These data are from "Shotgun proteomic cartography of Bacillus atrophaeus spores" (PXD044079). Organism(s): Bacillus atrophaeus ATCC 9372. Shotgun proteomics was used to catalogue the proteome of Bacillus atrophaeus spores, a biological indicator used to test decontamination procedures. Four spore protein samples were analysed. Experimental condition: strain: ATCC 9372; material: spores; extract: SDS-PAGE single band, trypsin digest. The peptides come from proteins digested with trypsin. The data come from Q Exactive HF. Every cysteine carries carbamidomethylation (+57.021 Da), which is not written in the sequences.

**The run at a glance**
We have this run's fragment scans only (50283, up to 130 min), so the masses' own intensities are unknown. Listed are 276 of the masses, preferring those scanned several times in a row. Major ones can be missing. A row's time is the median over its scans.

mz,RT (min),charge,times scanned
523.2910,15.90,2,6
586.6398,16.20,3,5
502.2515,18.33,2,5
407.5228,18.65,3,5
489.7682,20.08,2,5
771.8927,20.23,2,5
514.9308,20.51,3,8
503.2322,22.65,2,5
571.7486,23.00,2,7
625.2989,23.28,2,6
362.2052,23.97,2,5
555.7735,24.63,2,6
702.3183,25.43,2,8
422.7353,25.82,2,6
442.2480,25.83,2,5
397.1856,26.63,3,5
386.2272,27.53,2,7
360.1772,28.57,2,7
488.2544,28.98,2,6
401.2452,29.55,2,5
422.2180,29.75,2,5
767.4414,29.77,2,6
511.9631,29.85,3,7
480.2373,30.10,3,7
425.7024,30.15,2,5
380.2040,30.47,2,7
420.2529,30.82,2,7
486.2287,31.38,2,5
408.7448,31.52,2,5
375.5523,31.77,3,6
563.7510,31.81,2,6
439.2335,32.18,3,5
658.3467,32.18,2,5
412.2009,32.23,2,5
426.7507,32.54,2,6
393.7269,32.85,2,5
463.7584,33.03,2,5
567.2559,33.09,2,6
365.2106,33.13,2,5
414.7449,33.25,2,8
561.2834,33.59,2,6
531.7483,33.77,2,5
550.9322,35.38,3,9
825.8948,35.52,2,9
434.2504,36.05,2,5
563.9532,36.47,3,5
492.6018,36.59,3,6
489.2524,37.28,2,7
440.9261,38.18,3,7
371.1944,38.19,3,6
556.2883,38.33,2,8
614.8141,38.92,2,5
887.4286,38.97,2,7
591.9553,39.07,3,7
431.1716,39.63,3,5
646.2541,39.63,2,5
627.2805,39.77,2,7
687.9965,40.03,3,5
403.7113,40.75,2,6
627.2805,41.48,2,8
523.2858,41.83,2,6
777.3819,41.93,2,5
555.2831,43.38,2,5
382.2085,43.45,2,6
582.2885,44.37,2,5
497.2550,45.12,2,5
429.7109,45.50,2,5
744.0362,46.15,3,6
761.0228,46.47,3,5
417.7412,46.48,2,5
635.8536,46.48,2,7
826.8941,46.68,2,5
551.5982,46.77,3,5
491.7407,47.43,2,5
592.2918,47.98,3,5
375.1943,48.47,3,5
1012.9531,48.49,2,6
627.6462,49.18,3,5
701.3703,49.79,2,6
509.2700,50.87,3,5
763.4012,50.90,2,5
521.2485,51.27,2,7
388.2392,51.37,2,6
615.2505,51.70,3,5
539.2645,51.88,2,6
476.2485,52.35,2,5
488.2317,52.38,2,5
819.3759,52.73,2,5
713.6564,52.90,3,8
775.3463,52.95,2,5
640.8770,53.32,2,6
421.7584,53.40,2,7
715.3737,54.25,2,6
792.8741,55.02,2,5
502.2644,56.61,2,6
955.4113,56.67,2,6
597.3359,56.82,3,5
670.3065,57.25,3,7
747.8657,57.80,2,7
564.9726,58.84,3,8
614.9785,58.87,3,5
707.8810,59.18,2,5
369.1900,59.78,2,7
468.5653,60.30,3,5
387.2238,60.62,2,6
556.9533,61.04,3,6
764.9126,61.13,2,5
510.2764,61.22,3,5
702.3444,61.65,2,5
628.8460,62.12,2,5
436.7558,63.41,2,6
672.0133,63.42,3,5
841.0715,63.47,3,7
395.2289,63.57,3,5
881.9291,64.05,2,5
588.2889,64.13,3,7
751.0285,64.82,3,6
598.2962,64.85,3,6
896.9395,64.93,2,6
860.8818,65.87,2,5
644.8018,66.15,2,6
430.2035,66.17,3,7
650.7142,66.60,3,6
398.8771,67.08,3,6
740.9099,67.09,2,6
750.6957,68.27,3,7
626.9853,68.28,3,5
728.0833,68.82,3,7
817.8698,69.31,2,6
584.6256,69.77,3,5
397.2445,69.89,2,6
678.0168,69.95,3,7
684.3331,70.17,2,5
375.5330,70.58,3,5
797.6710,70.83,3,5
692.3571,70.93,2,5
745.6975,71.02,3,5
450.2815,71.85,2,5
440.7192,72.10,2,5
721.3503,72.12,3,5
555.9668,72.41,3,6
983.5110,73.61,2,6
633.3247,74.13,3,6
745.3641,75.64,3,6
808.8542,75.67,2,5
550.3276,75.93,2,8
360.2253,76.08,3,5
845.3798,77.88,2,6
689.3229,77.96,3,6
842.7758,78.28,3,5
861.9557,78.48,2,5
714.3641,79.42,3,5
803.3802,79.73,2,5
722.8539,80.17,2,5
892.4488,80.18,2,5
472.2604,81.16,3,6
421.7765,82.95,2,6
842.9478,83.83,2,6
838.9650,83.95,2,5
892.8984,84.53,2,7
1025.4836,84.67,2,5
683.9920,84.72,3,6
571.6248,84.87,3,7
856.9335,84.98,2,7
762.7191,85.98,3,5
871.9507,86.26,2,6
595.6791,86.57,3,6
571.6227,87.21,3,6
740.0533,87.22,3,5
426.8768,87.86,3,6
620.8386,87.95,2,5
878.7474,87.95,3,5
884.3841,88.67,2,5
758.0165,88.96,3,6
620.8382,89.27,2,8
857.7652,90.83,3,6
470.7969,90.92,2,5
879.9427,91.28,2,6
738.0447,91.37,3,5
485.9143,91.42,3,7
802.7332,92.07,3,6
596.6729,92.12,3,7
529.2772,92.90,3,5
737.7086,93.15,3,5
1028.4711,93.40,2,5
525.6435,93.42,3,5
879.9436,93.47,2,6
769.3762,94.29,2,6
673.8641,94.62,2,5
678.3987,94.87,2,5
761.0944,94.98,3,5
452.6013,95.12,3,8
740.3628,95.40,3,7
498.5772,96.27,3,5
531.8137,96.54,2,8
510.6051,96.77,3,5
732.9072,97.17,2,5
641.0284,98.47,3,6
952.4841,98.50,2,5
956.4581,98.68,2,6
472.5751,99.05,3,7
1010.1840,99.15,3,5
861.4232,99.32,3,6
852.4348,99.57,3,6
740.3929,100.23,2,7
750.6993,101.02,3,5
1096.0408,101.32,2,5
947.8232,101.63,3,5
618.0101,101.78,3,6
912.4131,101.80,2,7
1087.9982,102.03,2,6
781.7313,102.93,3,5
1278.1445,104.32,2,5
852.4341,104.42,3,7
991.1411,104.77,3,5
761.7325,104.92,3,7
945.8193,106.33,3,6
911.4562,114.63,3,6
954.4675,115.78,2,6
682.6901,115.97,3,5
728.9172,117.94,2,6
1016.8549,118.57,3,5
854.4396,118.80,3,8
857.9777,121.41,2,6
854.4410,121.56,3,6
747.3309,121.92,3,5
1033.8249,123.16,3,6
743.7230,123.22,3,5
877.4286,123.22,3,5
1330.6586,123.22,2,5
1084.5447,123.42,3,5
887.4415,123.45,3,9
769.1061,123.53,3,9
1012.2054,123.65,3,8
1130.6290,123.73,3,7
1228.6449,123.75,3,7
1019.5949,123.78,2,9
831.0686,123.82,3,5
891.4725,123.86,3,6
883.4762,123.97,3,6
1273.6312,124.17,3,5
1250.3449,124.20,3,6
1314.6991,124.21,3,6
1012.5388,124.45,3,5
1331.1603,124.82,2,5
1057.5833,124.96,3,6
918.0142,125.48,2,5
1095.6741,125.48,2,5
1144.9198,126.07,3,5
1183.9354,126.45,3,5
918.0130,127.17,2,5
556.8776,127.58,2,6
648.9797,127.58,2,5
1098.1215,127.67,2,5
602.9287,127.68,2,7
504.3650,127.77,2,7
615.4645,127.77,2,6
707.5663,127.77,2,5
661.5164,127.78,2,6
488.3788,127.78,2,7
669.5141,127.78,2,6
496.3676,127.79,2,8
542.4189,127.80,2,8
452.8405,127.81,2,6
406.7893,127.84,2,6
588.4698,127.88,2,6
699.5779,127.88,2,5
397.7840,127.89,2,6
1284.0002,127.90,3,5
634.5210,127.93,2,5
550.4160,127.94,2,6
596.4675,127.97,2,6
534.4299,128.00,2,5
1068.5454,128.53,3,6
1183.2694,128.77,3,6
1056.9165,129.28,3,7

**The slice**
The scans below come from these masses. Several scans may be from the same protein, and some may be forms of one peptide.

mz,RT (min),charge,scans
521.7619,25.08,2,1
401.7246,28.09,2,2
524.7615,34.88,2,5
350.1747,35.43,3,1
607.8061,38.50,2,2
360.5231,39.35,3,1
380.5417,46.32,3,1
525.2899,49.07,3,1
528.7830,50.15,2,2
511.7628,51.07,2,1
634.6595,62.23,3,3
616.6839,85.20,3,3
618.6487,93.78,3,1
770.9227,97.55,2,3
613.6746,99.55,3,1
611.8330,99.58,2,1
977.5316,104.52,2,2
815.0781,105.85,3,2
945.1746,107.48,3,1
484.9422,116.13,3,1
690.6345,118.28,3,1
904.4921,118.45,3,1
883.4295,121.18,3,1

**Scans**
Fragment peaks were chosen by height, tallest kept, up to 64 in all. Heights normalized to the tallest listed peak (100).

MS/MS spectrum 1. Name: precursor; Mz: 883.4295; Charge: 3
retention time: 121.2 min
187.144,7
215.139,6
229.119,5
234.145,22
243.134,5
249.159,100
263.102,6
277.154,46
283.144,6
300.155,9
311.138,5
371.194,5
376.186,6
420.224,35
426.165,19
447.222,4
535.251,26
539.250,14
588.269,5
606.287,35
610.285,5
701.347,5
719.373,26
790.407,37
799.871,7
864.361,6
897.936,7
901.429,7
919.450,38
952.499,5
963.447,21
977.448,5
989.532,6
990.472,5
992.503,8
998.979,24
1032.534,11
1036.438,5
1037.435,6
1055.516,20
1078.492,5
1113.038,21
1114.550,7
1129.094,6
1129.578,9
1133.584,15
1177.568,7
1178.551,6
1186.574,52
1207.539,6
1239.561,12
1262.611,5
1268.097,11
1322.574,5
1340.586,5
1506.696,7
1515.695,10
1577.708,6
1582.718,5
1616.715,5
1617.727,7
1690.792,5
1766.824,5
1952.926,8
Candidates: {"IYFDLAMNRDFETLEALADWSK": "confident, 99%"}
From: Glycosyltransferase (BATR1942_14760, A0ABM5M178)
What each peak is: internal TL-CO = 187.14; internal TL = 215.14; internal DL = 229.12; y2 = 234.15; internal LE = 243.13; a2 = 249.16; internal FD = 263.10; b2 = 277.15; internal YF-CO = 283.14; internal DLA = 300.16; internal YF = 311.14; internal ALAD = 371.19; internal FDL = 376.19; y3 = 420.22; internal YFD = 426.17; internal FDLA = 447.22; y4 = 535.25; b4 = 539.25; y5 = 606.29; y6 = 719.37; y7 = 790.41; b13-H2O++ = 799.87; y15++ = 897.94; y8 = 919.45; y16++ = 963.45; y17++ = 998.98; y9 = 1032.53; y18++ = 1055.52; y19++ = 1113.04; y10 = 1133.58; y20-H2O++ = 1177.57; y20++ = 1186.57; y21++ = 1268.10; y13-H2O = 1506.70; b12 = 1515.70

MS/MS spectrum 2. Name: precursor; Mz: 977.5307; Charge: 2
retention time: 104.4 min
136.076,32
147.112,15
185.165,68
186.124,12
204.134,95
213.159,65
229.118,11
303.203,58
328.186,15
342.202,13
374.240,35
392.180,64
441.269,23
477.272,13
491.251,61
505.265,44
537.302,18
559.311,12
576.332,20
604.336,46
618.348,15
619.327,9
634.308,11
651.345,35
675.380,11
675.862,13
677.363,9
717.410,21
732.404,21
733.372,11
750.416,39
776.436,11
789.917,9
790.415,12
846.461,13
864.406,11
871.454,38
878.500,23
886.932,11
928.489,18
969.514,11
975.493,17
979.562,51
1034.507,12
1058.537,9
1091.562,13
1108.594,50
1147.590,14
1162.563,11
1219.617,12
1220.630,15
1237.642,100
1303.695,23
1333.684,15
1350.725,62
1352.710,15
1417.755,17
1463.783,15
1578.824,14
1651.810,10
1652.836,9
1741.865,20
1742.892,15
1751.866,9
Candidates: {"VLYDLLEETKVNYAVGK": "confident, 99%"}
From: Glycosyltransferase (BATR1942_14760, A0ABM5M178)
What each peak is: imm Y = 136.08; y1 = 147.11; a2 = 185.17; y2-H2O = 186.12; y2 = 204.13; b2 = 213.16; internal DL = 229.12; y3 = 303.20; internal DLL = 342.20; y4 = 374.24; internal LYD = 392.18; b4 = 491.25; internal LYDL = 505.27; y5 = 537.30; b5 = 604.34; y11++ = 619.33; y6-NH3 = 634.31; y6 = 651.35; y12++ = 675.86; b6 = 717.41; y13++ = 732.40; y7 = 750.42; y14++ = 789.92; y14++ isotope = 790.42; b7 = 846.46; y15++ = 871.45; y8 = 878.50; b8 = 975.49; y9 = 979.56; b9-H2O = 1058.54; y10-NH3 = 1091.56; y10 = 1108.59; y11-H2O = 1219.62; y11-NH3 = 1220.63; y11 = 1237.64; b11 = 1303.70; y12-NH3 = 1333.68; y12 = 1350.73; b12 = 1417.76; y13 = 1463.78; y14 = 1578.82

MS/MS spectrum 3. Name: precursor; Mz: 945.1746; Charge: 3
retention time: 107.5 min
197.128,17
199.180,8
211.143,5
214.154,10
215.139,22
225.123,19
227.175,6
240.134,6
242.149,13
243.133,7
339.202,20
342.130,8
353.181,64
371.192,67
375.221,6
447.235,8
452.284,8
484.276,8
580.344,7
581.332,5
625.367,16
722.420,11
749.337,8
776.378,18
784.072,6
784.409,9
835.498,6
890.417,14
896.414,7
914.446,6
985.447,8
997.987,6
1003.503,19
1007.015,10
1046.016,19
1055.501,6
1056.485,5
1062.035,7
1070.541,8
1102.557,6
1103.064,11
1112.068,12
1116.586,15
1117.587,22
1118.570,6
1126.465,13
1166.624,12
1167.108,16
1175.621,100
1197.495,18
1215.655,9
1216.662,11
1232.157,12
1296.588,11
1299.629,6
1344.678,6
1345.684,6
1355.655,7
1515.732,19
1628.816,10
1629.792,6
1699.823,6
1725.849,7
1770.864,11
Candidates: {"EIQIPIQLQAAISEEKQSSDHIDLK": "confident, 99%"}
From: Glycosyltransferase (BATR1942_14760, A0ABM5M178)
What each peak is: internal IP = 211.14; internal IQ-CO = 214.15; a2 = 215.14; b2-H2O = 225.12; internal IQ = 242.15; b2 = 243.13; internal QIP = 339.20; b3-H2O = 353.18; b3 = 371.19; y3 = 375.22; internal IQIP = 452.28; b4 = 484.28; internal PIQLQ = 580.34; b5 = 581.33; y5 = 625.37; y8 = 914.45; y18-NH3++ = 997.99; y19-NH3++ = 1062.04; y19++ = 1070.54; y20-NH3++ = 1118.57; y21-H2O++ = 1166.62; y21-NH3++ = 1167.11; y21++ = 1175.62; y22++ = 1232.16; y11 = 1299.63; y13 = 1515.73; y14 = 1628.82; y15 = 1699.82; y16 = 1770.86
Likely also present: GLSANTEVIINPTMNWK [z=2] - y3 = 447.24; y6 = 776.38; y7 = 890.42; y8 = 1003.50; y9 = 1116.59; y10 = 1215.66

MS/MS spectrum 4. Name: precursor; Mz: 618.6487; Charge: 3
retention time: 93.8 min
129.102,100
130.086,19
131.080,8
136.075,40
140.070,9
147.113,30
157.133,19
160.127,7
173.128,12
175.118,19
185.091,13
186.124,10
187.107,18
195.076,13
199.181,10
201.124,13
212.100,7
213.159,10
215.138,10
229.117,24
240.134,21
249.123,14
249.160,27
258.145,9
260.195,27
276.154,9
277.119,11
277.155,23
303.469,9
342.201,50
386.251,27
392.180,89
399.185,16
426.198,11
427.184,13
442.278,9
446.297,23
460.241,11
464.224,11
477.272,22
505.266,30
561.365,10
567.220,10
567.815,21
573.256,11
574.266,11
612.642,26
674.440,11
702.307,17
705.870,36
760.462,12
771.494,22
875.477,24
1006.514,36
Candidates: {"QTDVFEKMDSNISVLK": "confident, 99%"}
From: Glycosyltransferase (BATR1942_14760, A0ABM5M178)
What each peak is: y1-H2O = 129.10; y1-NH3 = 130.09; y1 = 147.11; b2-H2O = 212.10; y4-NH3++ = 215.14; y2 = 260.20; b4-H2O = 426.20; b4-NH3 = 427.18; y4 = 446.30; y10++ = 567.82; b5-H2O = 573.26; parent-H2O+++ = 612.64; b6-H2O = 702.31; y12++ = 705.87; y7 = 760.46; y8 = 875.48; y9 = 1006.51

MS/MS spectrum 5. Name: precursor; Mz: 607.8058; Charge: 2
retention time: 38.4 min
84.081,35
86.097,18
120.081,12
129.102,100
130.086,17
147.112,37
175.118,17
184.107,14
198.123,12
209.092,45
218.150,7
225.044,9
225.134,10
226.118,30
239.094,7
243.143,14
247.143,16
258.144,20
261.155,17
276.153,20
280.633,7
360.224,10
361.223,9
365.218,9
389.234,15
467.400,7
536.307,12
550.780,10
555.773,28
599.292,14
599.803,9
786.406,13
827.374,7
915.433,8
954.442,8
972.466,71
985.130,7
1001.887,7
Candidates: {"NKGESYFIEK": "confident, 99%"}
From: Glycosyltransferase (BATR1942_14760, A0ABM5M178)
What each peak is: imm K-NH3 = 84.08; imm L/I = 86.10; imm F = 120.08; y1-H2O = 129.10; y1-NH3 = 130.09; y1 = 147.11; b2-H2O = 225.13; b2-NH3 = 226.12; b2 = 243.14; y2-H2O = 258.14; y2 = 276.15; y3 = 389.23; y4 = 536.31; y9++ = 550.78; parent-NH3++ = 599.29; y6 = 786.41; y7 = 915.43; y8-H2O = 954.44; y8 = 972.47

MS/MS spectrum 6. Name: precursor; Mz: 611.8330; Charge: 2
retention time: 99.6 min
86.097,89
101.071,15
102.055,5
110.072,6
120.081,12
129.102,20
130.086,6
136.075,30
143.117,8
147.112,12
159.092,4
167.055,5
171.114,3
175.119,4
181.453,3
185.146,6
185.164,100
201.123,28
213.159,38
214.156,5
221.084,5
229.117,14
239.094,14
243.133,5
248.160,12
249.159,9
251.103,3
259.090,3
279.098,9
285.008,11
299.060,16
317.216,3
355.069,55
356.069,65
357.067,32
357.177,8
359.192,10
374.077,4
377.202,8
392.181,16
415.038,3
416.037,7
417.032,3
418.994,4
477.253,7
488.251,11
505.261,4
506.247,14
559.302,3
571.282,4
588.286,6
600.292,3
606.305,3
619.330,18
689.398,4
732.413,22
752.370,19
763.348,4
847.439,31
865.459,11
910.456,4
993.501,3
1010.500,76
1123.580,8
Relative to scan 2, the neutral mass is about 731.40 Da lighter. Shared peaks include that scan's b2 and y1. Shifted by that mass: scan 2's y9 to 248.16 (y2 here), y10 to 377.20 (y3 here), y11 to 506.25 (y4 here), y12 to 619.33 (y5 here), y14 to 847.44 (y7 here).
Candidates: {"VLYDLLEETK": "confident, 99%"}
From: Glycosyltransferase (BATR1942_14760, A0ABM5M178)
What each peak is: imm L/I = 86.10; imm E = 102.06; y1-H2O = 129.10; y1-NH3 = 130.09; imm Y = 136.08; y1 = 147.11; a2 = 185.16; internal DL-CO = 201.12; b2 = 213.16; internal DL = 229.12; internal LE = 243.13; y2 = 248.16; internal YD-CO = 251.10; internal EE = 259.09; internal YD = 279.10; y3-H2O = 359.19; y3 = 377.20; internal LYD = 392.18; internal LYDL = 505.26; y4 = 506.25; y5 = 619.33; y6 = 732.41; y7 = 847.44; y8 = 1010.50; y9 = 1123.58

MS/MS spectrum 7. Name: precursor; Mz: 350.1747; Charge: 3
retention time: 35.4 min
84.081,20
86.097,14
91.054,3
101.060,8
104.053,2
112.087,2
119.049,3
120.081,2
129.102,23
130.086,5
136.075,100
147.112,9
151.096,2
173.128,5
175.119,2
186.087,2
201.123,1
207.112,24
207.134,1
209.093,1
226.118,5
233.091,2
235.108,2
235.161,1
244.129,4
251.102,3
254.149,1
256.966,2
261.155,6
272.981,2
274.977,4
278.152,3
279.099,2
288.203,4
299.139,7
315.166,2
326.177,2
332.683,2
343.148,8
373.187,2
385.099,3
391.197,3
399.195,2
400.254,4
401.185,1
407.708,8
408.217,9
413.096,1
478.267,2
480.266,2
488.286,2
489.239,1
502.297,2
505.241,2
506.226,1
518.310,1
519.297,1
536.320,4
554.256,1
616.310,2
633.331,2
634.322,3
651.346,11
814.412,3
Candidates: {"AYYDKFNK": "confident, 99%"}
From: Glycosyltransferase (BATR1942_14760, A0ABM5M178)
What each peak is: imm K-NH3 = 84.08; imm F = 120.08; y1-H2O = 129.10; y1-NH3 = 130.09; imm Y = 136.08; y1 = 147.11; a2 = 207.11; b2 = 235.11; y2-NH3 = 244.13; internal YD-CO = 251.10; y2 = 261.16; internal YD = 279.10; y5++ = 326.18; y3-NH3 = 391.20; y6-NH3++ = 399.20; y6++ = 407.71; y7++ = 489.24; internal DKFN = 505.24; y4-H2O = 518.31; y4-NH3 = 519.30; y4 = 536.32; y5-H2O = 633.33; y5-NH3 = 634.32; y5 = 651.35; y6 = 814.41

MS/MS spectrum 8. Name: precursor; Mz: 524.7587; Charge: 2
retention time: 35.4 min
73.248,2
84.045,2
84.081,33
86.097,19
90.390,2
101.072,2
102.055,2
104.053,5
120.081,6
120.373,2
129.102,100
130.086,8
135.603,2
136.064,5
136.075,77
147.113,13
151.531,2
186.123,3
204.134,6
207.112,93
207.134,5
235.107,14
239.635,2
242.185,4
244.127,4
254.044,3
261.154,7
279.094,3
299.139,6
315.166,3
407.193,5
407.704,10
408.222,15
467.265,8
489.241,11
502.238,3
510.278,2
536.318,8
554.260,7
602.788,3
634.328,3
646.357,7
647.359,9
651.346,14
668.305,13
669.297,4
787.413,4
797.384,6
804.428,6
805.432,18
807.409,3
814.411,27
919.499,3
The same neutral mass as scan 7, in a different charge state and at about the same time. The peaks in common include scan 7's b2, y1, y2, y4, y5, y6, y6++ and y7++.
Candidates: {"AYYDKFNK": "confident, 99%"}
From: Glycosyltransferase (BATR1942_14760, A0ABM5M178)
What each peak is: imm K-NH3 = 84.08; imm F = 120.08; y1-H2O = 129.10; y1-NH3 = 130.09; imm Y = 136.08; y1 = 147.11; a2 = 207.11; b2 = 235.11; y2-NH3 = 244.13; y2 = 261.15; internal YDK = 407.19; y6++ = 407.70; y3 = 408.22; y7++ = 489.24; y4 = 536.32; internal YDKF = 554.26; y5-NH3 = 634.33; y5 = 651.35; y6-NH3 = 797.38; y6 = 814.41

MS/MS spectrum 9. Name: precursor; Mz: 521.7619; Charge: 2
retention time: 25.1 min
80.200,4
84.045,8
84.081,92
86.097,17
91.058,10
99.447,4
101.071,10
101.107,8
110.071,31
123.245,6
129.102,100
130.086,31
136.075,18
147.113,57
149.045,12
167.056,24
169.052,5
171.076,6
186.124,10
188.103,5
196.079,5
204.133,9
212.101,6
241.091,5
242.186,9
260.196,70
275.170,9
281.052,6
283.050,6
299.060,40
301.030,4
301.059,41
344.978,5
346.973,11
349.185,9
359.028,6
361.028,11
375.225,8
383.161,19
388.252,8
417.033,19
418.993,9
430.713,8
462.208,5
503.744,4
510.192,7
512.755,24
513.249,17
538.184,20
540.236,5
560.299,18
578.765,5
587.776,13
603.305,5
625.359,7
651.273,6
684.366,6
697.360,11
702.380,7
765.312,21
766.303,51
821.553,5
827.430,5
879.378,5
Candidates: {"QSSDHIDLK": "confident, 99%"}
From: Glycosyltransferase (BATR1942_14760, A0ABM5M178)
What each peak is: imm Q-NH3 = 84.05; imm K-NH3 = 84.08; imm L/I = 86.10; a1 = 101.07; imm K = 101.11; imm H = 110.07; y1-H2O = 129.10; y1-NH3 = 130.09; y1 = 147.11; a2 = 188.10; y2-H2O = 242.19; y2 = 260.20; y3 = 375.23; b7-H2O++ = 383.16; parent-H2O++ = 512.76; parent-NH3++ = 513.25; b5-NH3 = 538.18; y5 = 625.36; b6-NH3 = 651.27; b7-H2O = 765.31; b7-NH3 = 766.30; y7 = 827.43; b8-NH3 = 879.38

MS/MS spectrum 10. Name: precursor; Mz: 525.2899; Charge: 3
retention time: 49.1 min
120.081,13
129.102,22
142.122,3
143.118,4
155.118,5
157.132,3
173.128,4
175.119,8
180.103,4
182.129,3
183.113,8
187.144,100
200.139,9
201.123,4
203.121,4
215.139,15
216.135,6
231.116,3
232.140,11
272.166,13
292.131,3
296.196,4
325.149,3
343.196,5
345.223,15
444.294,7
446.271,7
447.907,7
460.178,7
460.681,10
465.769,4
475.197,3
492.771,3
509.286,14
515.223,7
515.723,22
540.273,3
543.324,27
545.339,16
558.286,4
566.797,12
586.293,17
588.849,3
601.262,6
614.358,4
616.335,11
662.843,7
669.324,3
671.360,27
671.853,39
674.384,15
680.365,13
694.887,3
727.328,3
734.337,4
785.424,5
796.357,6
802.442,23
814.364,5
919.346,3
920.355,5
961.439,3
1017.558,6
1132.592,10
Candidates: {"TIQVDSKQETVIGR": "confident, 99%"}
From: Glycosyltransferase (BATR1942_14760, A0ABM5M178)
What each peak is: internal TV-CO = 173.13; y1 = 175.12; internal TV-H2O = 183.11; a2 = 187.14; internal TV = 201.12; b2 = 215.14; internal SK = 216.14; y2 = 232.14; b3 = 343.20; y3 = 345.22; y4 = 444.29; y8++ = 465.77; y9++ = 509.29; b5-NH3 = 540.27; y5 = 545.34; y10-NH3++ = 558.29; y10++ = 566.80; y11++ = 616.34; y12-H2O++ = 671.36; b12++ = 671.85; y6 = 674.38; y12++ = 680.37; y7-NH3 = 785.42; y7 = 802.44; y9 = 1017.56; y10 = 1132.59

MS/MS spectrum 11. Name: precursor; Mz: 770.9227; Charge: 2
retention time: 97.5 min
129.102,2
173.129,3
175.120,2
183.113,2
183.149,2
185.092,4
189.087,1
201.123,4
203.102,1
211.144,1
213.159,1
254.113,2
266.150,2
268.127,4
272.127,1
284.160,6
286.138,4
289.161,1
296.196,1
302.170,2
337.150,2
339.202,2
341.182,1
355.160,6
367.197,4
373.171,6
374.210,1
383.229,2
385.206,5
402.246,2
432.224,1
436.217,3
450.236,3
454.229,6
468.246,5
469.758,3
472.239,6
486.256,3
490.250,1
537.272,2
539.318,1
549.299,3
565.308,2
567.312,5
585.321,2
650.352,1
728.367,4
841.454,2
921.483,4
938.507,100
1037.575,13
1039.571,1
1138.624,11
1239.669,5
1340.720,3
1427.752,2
Candidates: {"ISTTTVPIYYLNR": "confident, 99%"}
From: Glycosyltransferase (BATR1942_14760, A0ABM5M178)
What each peak is: a2 = 173.13; y1 = 175.12; b2-H2O = 183.11; internal PI-CO = 183.15; internal TT-H2O = 185.09; internal ST = 189.09; b2 = 201.12; internal TT = 203.10; internal PI = 211.14; b3-H2O = 284.16; y2 = 289.16; b3 = 302.17; b4-H2O = 385.21; y3 = 402.25; y7++ = 469.76; b5-H2O = 486.26; internal PIYY = 537.27; y4 = 565.31; b6-H2O = 585.32; internal PIYYL = 650.35; y5 = 728.37; y6 = 841.45; y7-NH3 = 921.48; y7 = 938.51; y8 = 1037.58; y9 = 1138.62; y10 = 1239.67; y11 = 1340.72; y12 = 1427.75

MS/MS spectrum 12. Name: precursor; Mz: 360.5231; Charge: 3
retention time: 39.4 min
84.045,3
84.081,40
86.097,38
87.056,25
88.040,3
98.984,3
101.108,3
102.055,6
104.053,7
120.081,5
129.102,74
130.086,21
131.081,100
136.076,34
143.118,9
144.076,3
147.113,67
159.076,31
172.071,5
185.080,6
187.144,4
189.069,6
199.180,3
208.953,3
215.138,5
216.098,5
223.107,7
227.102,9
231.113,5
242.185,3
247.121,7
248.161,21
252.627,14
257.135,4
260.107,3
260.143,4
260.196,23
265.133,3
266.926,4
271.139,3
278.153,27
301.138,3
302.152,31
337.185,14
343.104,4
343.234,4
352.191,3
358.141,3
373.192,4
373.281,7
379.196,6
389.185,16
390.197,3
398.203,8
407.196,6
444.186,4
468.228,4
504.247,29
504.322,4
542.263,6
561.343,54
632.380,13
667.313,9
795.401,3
Candidates: {"NGIKYPEMK": "confident, 99%"}
From: Glycosyltransferase (BATR1942_14760, A0ABM5M178)
What each peak is: imm E-H2O = 84.05; imm K-NH3 = 84.08; imm L/I = 86.10; a1 = 87.06; imm K = 101.11; imm E = 102.06; imm M = 104.05; y1-H2O = 129.10; y1-NH3 = 130.09; imm Y = 136.08; a2 = 144.08; y1 = 147.11; b2 = 172.07; y4++ = 252.63; y2-H2O = 260.14; y2 = 278.15; b6++ = 337.19; internal PEM = 358.14; y3-H2O = 389.19; y6++ = 398.20; y3 = 407.20; y4 = 504.25; y5 = 667.31; y6 = 795.40
Likely also present: SAGMIIK [z=2] - b2 = 159.08; b3 = 216.10; y2 = 260.20; y3 = 373.28; y4 = 504.32; y5 = 561.34; y6 = 632.38

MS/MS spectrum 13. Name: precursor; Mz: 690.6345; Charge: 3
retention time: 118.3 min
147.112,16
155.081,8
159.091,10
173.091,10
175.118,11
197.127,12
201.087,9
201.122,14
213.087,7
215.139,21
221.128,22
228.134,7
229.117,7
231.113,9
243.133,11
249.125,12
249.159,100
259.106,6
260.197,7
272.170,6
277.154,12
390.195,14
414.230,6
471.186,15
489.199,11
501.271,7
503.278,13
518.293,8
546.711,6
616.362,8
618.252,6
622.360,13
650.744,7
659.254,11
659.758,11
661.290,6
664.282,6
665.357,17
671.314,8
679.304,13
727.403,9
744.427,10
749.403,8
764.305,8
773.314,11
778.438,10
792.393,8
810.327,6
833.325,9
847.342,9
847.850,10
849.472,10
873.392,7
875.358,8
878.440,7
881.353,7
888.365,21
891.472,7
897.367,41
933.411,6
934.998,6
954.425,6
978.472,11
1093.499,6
Candidates: {"YITFLDADDWLSCEGVK plus a calcium ion in place of two protons (+37.947 Da), site not determined": "fairly confident, 90%"}
From: Glycosyltransferase (BATR1942_14760, A0ABM5M178)
What each peak is: y1 = 147.11; imm W = 159.09; a2 = 249.16; b2 = 277.15; y4-H2O = 414.23; y11-NH3++ = 650.74; y11++ = 659.25; y11++ isotope = 659.76; y6-H2O = 661.29; y6 = 679.30; y13-H2O++ = 764.31; y13++ = 773.31; y7 = 792.39; y15-H2O++ = 888.37; y15++ = 897.37; y8 = 978.47; y9 = 1093.50

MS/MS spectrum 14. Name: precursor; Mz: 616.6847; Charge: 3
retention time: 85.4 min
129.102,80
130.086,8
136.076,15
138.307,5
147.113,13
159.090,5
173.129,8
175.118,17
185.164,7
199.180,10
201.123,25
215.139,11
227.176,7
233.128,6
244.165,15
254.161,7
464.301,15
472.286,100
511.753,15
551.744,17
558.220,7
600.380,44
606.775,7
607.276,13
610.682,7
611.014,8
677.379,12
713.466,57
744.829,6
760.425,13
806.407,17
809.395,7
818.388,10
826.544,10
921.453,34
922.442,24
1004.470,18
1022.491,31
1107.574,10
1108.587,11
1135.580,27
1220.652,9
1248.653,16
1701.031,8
Candidates: {"RPYLFEDTIIKPISR": "confident, 99%"}
From: Glycosyltransferase (BATR1942_14760, A0ABM5M178)
What each peak is: imm Y = 136.08; internal IS-CO = 173.13; y1 = 175.12; internal II-CO = 199.18; internal IS = 201.12; internal TI = 215.14; internal II = 227.18; b2 = 254.16; y8++ = 464.30; y4 = 472.29; b8++ = 511.75; y5 = 600.38; parent-H2O+++ = 610.68; parent-NH3+++ = 611.01; b5 = 677.38; y6 = 713.47; b6 = 806.41; y7 = 826.54; b7 = 921.45; b8-H2O = 1004.47; b8 = 1022.49; a9 = 1107.57; a9 isotope = 1108.59; b9 = 1135.58; b10 = 1248.65

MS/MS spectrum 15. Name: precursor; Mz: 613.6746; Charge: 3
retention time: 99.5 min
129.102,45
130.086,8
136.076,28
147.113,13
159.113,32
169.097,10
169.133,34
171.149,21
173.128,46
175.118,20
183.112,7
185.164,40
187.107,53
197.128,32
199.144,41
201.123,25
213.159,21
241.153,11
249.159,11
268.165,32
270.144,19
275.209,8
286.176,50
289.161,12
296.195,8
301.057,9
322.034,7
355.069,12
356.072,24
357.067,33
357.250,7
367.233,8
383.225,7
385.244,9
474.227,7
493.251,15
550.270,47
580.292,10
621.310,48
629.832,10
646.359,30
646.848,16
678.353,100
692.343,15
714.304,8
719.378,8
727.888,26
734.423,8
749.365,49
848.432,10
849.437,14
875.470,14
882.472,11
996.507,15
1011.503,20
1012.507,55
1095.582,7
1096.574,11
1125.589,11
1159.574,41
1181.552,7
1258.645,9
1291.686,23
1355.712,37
Candidates: {"VSVVVPVYNAM[+15.9949]EFLKK": "confident, 99%"}
From: Glycosyltransferase (BATR1942_14760, A0ABM5M178)
What each peak is: y1-H2O = 129.10; y1-NH3 = 130.09; imm Y = 136.08; y1 = 147.11; a2 = 159.11; b2-H2O = 169.10; b2 = 187.11; b3-H2O = 268.17; y2 = 275.21; b3 = 286.18; internal VVP = 296.20; a4 = 357.25; b4-H2O = 367.23; b4 = 385.24; y9++ = 580.29; y10-NH3++ = 621.31; y10++ = 629.83; y11-CH4SO++ = 646.36; y11++ = 678.35; y12-NH3++ = 719.38; y12++ = 727.89; y7 = 882.47; y8 = 996.51; y9-CH4SO = 1095.58; y9 = 1159.57; y10 = 1258.65; y11 = 1355.71
Likely also present: SISISVAGGGGGFGAAGGFGGR [z=3] - y1 = 175.12; b2 = 201.12; y3 = 289.16; y5 = 493.25; y6 = 550.27; y8 = 692.34; y9 = 749.37

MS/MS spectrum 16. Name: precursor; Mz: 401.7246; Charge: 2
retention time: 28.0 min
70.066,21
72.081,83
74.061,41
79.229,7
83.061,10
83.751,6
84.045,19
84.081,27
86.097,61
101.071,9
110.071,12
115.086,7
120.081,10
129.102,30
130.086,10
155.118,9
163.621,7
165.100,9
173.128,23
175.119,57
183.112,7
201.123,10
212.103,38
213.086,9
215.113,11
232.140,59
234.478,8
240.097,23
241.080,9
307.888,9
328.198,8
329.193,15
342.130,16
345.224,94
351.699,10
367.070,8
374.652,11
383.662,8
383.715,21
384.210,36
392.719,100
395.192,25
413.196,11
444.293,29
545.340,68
Against scan 10, the neutral mass is about 771.41 Da lighter. The peaks in common include that scan's y1, y2, y3, y4 and y5.
Candidates: {"QETVIGR": "confident, 99%"}
From: Glycosyltransferase (BATR1942_14760, A0ABM5M178)
What each peak is: imm V = 72.08; imm T = 74.06; imm E-H2O = 84.05; imm L/I = 86.10; a1 = 101.07; internal TV-CO = 173.13; y1 = 175.12; internal TV-H2O = 183.11; internal TV = 201.12; y2-NH3 = 215.11; y2 = 232.14; b2-H2O = 240.10; b2-NH3 = 241.08; y3-NH3 = 328.20; b3-NH3 = 342.13; y3 = 345.22; parent-H2O++ = 392.72; y4 = 444.29; y5 = 545.34

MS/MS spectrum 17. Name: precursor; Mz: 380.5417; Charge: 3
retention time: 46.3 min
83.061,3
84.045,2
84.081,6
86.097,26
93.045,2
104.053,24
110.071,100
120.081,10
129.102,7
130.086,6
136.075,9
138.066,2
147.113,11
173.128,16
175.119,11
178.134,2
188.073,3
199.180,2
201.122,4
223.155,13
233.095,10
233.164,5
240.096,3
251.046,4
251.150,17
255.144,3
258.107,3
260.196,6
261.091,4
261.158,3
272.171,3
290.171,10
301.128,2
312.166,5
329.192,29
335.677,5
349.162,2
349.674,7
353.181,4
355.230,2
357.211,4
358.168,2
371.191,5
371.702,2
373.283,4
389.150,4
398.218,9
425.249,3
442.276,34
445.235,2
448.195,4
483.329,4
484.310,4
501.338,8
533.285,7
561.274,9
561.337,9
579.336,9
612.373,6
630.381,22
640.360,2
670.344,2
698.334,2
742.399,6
Candidates: {"HLFYHLGPR": "confident, 99%"}
From: Glycosyltransferase (BATR1942_14760, A0ABM5M178)
What each peak is: imm L/I = 86.10; imm H = 110.07; imm F = 120.08; imm Y = 136.08; y1 = 175.12; a2 = 223.16; internal LF-CO = 233.16; b2 = 251.15; y2-NH3 = 255.14; internal LF = 261.16; y2 = 272.17; y5++ = 290.17; internal YH = 301.13; y3-NH3 = 312.17; y3 = 329.19; b5++ = 349.67; y6++ = 371.70; b3 = 398.22; y4-NH3 = 425.25; y4 = 442.28; y7++ = 445.24; internal FYH = 448.20; y5 = 579.34; a5 = 670.34; b5 = 698.33; y6 = 742.40

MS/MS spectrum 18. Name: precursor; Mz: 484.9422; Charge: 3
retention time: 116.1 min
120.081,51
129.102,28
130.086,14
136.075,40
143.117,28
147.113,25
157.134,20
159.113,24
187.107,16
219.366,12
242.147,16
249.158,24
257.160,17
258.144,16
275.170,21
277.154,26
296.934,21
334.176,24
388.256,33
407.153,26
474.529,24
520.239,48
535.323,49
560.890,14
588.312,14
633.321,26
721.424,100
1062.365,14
Candidates: {"LYENIVSVFLQK": "confident, 99%"}
From: Glycosyltransferase (BATR1942_14760, A0ABM5M178)
What each peak is: imm F = 120.08; y1-H2O = 129.10; y1-NH3 = 130.09; imm Y = 136.08; y1 = 147.11; internal VS-CO = 159.11; internal VS = 187.11; internal LQ = 242.15; a2 = 249.16; y2-H2O = 257.16; y2-NH3 = 258.14; y2 = 275.17; b2 = 277.15; internal SVF = 334.18; y3 = 388.26; internal YEN = 407.15; b4 = 520.24; y4 = 535.32; b5 = 633.32; y6 = 721.42

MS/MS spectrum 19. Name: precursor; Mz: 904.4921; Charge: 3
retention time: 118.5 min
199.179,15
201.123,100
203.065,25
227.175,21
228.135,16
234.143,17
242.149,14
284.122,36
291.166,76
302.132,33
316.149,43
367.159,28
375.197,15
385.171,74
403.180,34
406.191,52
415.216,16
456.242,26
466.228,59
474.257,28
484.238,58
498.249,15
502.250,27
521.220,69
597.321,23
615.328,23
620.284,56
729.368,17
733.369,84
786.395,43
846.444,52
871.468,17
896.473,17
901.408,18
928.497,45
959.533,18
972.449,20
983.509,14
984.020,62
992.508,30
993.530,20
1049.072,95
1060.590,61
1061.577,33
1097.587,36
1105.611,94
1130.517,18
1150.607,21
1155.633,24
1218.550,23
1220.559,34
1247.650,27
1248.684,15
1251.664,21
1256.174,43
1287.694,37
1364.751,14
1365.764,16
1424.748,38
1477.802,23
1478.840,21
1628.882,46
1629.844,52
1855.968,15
Candidates: {"TVDSVILQNIGFHNITLILVDDGSK": "confident, 99%"}
From: Glycosyltransferase (BATR1942_14760, A0ABM5M178)
What each peak is: internal IL-CO = 199.18; b2 = 201.12; internal DS = 203.07; internal IL = 227.18; internal NI = 228.14; y2 = 234.14; internal LQ = 242.15; y3 = 291.17; y6-NH3++ = 302.13; b3 = 316.15; b4-H2O = 385.17; b4 = 403.18; y4 = 406.19; y8-NH3++ = 415.22; a5 = 474.26; b5-H2O = 484.24; b5 = 502.25; y5 = 521.22; b6-H2O = 597.32; b6 = 615.33; y6 = 620.28; y7 = 733.37; y8 = 846.44; y16++ = 871.47; y17++ = 928.50; y9 = 959.53; y18-H2O++ = 983.51; y18-NH3++ = 984.02; y19++ = 1049.07; y10 = 1060.59; y20++ = 1105.61; y23-NH3++ = 1247.65; y23++ = 1256.17; b12 = 1287.69; b13 = 1424.75; y15 = 1628.88; y17 = 1855.97

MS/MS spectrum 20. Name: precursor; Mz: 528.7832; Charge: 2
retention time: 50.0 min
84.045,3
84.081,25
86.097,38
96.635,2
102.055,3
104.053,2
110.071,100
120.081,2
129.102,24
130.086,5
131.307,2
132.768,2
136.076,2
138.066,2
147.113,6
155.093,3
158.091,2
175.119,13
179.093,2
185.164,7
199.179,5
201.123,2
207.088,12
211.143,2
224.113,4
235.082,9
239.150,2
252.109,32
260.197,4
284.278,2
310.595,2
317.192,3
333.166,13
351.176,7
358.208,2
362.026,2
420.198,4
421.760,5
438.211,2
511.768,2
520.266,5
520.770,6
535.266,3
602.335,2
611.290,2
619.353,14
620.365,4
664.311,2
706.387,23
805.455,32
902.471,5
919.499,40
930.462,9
Candidates: {"HNVSPFSIR": "confident, 99%"}
From: Glycosyltransferase (BATR1942_14760, A0ABM5M178)
What each peak is: imm L/I = 86.10; imm H = 110.07; imm F = 120.08; y1-NH3 = 158.09; y1 = 175.12; internal SI = 201.12; a2 = 224.11; b2-NH3 = 235.08; b2 = 252.11; b3-H2O = 333.17; b3 = 351.18; y3-NH3 = 358.21; b4-H2O = 420.20; b4 = 438.21; parent-NH3++ = 520.27; parent-NH3++ isotope = 520.77; b5 = 535.27; y5-NH3 = 602.34; y5 = 619.35; y6 = 706.39; y7 = 805.46; y8-NH3 = 902.47; y8 = 919.50

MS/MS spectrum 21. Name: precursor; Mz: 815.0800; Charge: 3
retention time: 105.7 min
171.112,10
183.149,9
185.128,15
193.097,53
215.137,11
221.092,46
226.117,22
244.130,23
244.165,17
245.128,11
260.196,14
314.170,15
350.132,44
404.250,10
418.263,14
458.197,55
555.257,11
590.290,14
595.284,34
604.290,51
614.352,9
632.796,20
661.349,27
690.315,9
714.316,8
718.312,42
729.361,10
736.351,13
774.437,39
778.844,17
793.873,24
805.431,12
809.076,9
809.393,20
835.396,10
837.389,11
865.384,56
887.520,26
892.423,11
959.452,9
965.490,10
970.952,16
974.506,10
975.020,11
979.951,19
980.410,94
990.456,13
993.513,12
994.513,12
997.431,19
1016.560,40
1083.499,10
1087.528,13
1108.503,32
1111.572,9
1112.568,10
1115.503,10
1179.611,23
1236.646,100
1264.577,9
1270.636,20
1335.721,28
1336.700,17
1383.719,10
Candidates: {"ADRDPYFDKVGYEILNESALK": "confident, 99%"}
From: Glycosyltransferase (BATR1942_14760, A0ABM5M178)
What each peak is: internal AL = 185.13; b4-NH3++ = 221.09; internal DK = 244.13; y2 = 260.20; internal GYE = 350.13; y4 = 418.26; b4 = 458.20; b5 = 555.26; b10-H2O++ = 595.28; b10++ = 604.29; b11++ = 632.80; y6 = 661.35; a6 = 690.32; b6 = 718.31; y7 = 774.44; b13++ = 778.84; parent-H2O+++ = 809.08; parent-NH3+++ = 809.39; b14++ = 835.40; a7 = 837.39; b7 = 865.38; y8 = 887.52; b8 = 980.41; y17++ = 993.51; y9 = 1016.56; b19-H2O++ = 1083.50; b9 = 1108.50; y10 = 1179.61; y11 = 1236.65; b11 = 1264.58; y12 = 1335.72

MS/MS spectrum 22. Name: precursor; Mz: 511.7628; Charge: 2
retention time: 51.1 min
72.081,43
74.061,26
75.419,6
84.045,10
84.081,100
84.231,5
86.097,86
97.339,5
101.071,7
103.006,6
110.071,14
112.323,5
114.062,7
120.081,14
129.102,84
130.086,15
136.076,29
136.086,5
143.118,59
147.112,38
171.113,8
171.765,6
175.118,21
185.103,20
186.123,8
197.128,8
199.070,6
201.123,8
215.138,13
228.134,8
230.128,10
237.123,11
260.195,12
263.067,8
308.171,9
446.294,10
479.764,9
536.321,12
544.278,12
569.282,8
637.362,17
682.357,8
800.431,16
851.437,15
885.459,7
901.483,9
Compared with scan 4, the neutral mass is about 831.41 Da lighter. Recurring here: scan 4's y1, y2 and y4.
Candidates: {"M[+15.9949]DSNISVLK": "confident, 98%"}
From: Glycosyltransferase (BATR1942_14760, A0ABM5M178)
What each peak is: imm V = 72.08; imm K-NH3 = 84.08; imm L/I = 86.10; y1-H2O = 129.10; y1-NH3 = 130.09; y1 = 147.11; b2-CH4SO = 199.07; y4-NH3++ = 215.14; y2 = 260.20; b2 = 263.07; y4 = 446.29; parent-CH4SO++ = 479.76

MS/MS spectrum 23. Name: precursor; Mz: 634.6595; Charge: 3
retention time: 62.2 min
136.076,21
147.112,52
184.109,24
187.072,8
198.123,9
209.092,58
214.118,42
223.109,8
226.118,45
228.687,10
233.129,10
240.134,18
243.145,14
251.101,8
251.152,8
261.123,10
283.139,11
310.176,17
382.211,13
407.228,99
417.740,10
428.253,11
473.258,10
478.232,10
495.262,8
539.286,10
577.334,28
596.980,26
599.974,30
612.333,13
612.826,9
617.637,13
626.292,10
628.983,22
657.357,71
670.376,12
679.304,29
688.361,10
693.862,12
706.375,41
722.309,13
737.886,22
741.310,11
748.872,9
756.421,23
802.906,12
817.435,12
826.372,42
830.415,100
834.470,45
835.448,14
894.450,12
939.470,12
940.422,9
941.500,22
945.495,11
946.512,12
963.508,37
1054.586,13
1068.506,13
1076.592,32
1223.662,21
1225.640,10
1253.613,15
Against scan 5, this peptide measures about 687.36 Da heavier. Recurring here: scan 5's b2 and y1. Shifted by that mass, divided by the ion's charge: scan 5's y2 to 963.51 (y8 here), y3 to 1076.59 (y9 here), y4 to 1223.66 (y10 here), y9++ to 894.45 (y15++ here).
Candidates: {"NKGESYFIEKEGLPYK": "confident, 99%"}
From: Glycosyltransferase (BATR1942_14760, A0ABM5M178)
What each peak is: imm Y = 136.08; y1 = 147.11; internal GE = 187.07; internal SY-CO = 223.11; b2-NH3 = 226.12; internal PY-CO = 233.13; b2 = 243.15; internal SY = 251.10; internal PY = 261.12; b3-NH3 = 283.14; y2 = 310.18; y3 = 407.23; y7++ = 417.74; internal KEGL = 428.25; y8-H2O++ = 473.26; y5 = 577.33; y10++ = 612.33; parent-NH3+++ = 628.98; b6 = 679.30; y6-H2O = 688.36; y11++ = 693.86; y6 = 706.38; y7-NH3 = 817.44; b7 = 826.37; y14++ = 830.42; y7 = 834.47; y15++ = 894.45; y8-H2O = 945.50; y8 = 963.51; b9 = 1068.51; y9 = 1076.59; y10 = 1223.66

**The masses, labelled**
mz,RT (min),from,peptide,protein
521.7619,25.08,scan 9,QSSDHIDLK,Glycosyltransferase (A0ABM5M178)
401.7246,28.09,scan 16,QETVIGR,Glycosyltransferase (A0ABM5M178)
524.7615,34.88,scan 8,AYYDKFNK,Glycosyltransferase (A0ABM5M178)
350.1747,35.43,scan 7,AYYDKFNK,Glycosyltransferase (A0ABM5M178)
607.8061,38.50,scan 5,NKGESYFIEK,Glycosyltransferase (A0ABM5M178)
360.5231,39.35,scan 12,NGIKYPEMK,Glycosyltransferase (A0ABM5M178)
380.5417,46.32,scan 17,HLFYHLGPR,Glycosyltransferase (A0ABM5M178)
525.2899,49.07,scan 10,TIQVDSKQETVIGR,Glycosyltransferase (A0ABM5M178)
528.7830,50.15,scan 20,HNVSPFSIR,Glycosyltransferase (A0ABM5M178)
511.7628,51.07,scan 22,M[+15.9949]DSNISVLK,Glycosyltransferase (A0ABM5M178)
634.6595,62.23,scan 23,NKGESYFIEKEGLPYK,Glycosyltransferase (A0ABM5M178)
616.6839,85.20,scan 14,RPYLFEDTIIKPISR,Glycosyltransferase (A0ABM5M178)
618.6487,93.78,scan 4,QTDVFEKMDSNISVLK,Glycosyltransferase (A0ABM5M178)
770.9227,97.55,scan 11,ISTTTVPIYYLNR,Glycosyltransferase (A0ABM5M178)
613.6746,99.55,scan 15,VSVVVPVYNAM[+15.9949]EFLKK,Glycosyltransferase (A0ABM5M178)
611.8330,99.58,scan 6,VLYDLLEETK,Glycosyltransferase (A0ABM5M178)
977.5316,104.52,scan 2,VLYDLLEETKVNYAVGK,Glycosyltransferase (A0ABM5M178)
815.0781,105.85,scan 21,ADRDPYFDKVGYEILNESALK,Glycosyltransferase (A0ABM5M178)
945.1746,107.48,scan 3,EIQIPIQLQAAISEEKQSSDHIDLK,Glycosyltransferase (A0ABM5M178)
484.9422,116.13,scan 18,LYENIVSVFLQK,Glycosyltransferase (A0ABM5M178)
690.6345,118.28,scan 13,YITFLDADDWLSCEGVK with a calcium ion in place of two protons (+37.947 Da) (unlocalised),Glycosyltransferase (A0ABM5M178)
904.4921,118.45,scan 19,TVDSVILQNIGFHNITLILVDDGSK,Glycosyltransferase (A0ABM5M178)
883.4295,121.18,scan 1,IYFDLAMNRDFETLEALADWSK,Glycosyltransferase (A0ABM5M178)

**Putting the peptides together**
- Scans 1, 2, 3, 4, 5, 6, 7, 8, 9, 10, 11, 12, 13, 14, 15, 16, 17, 18, 19, 20, 21, 22 and 23: 22 peptides of Glycosyltransferase (BATR1942_14760, A0ABM5M178). These scans cover residues 11-31, 36-76, 89-100, 120-167, 175-192, 204-212, 230-242, 252-267, 309-316, 326-378 and 387-411 of its 520 residues.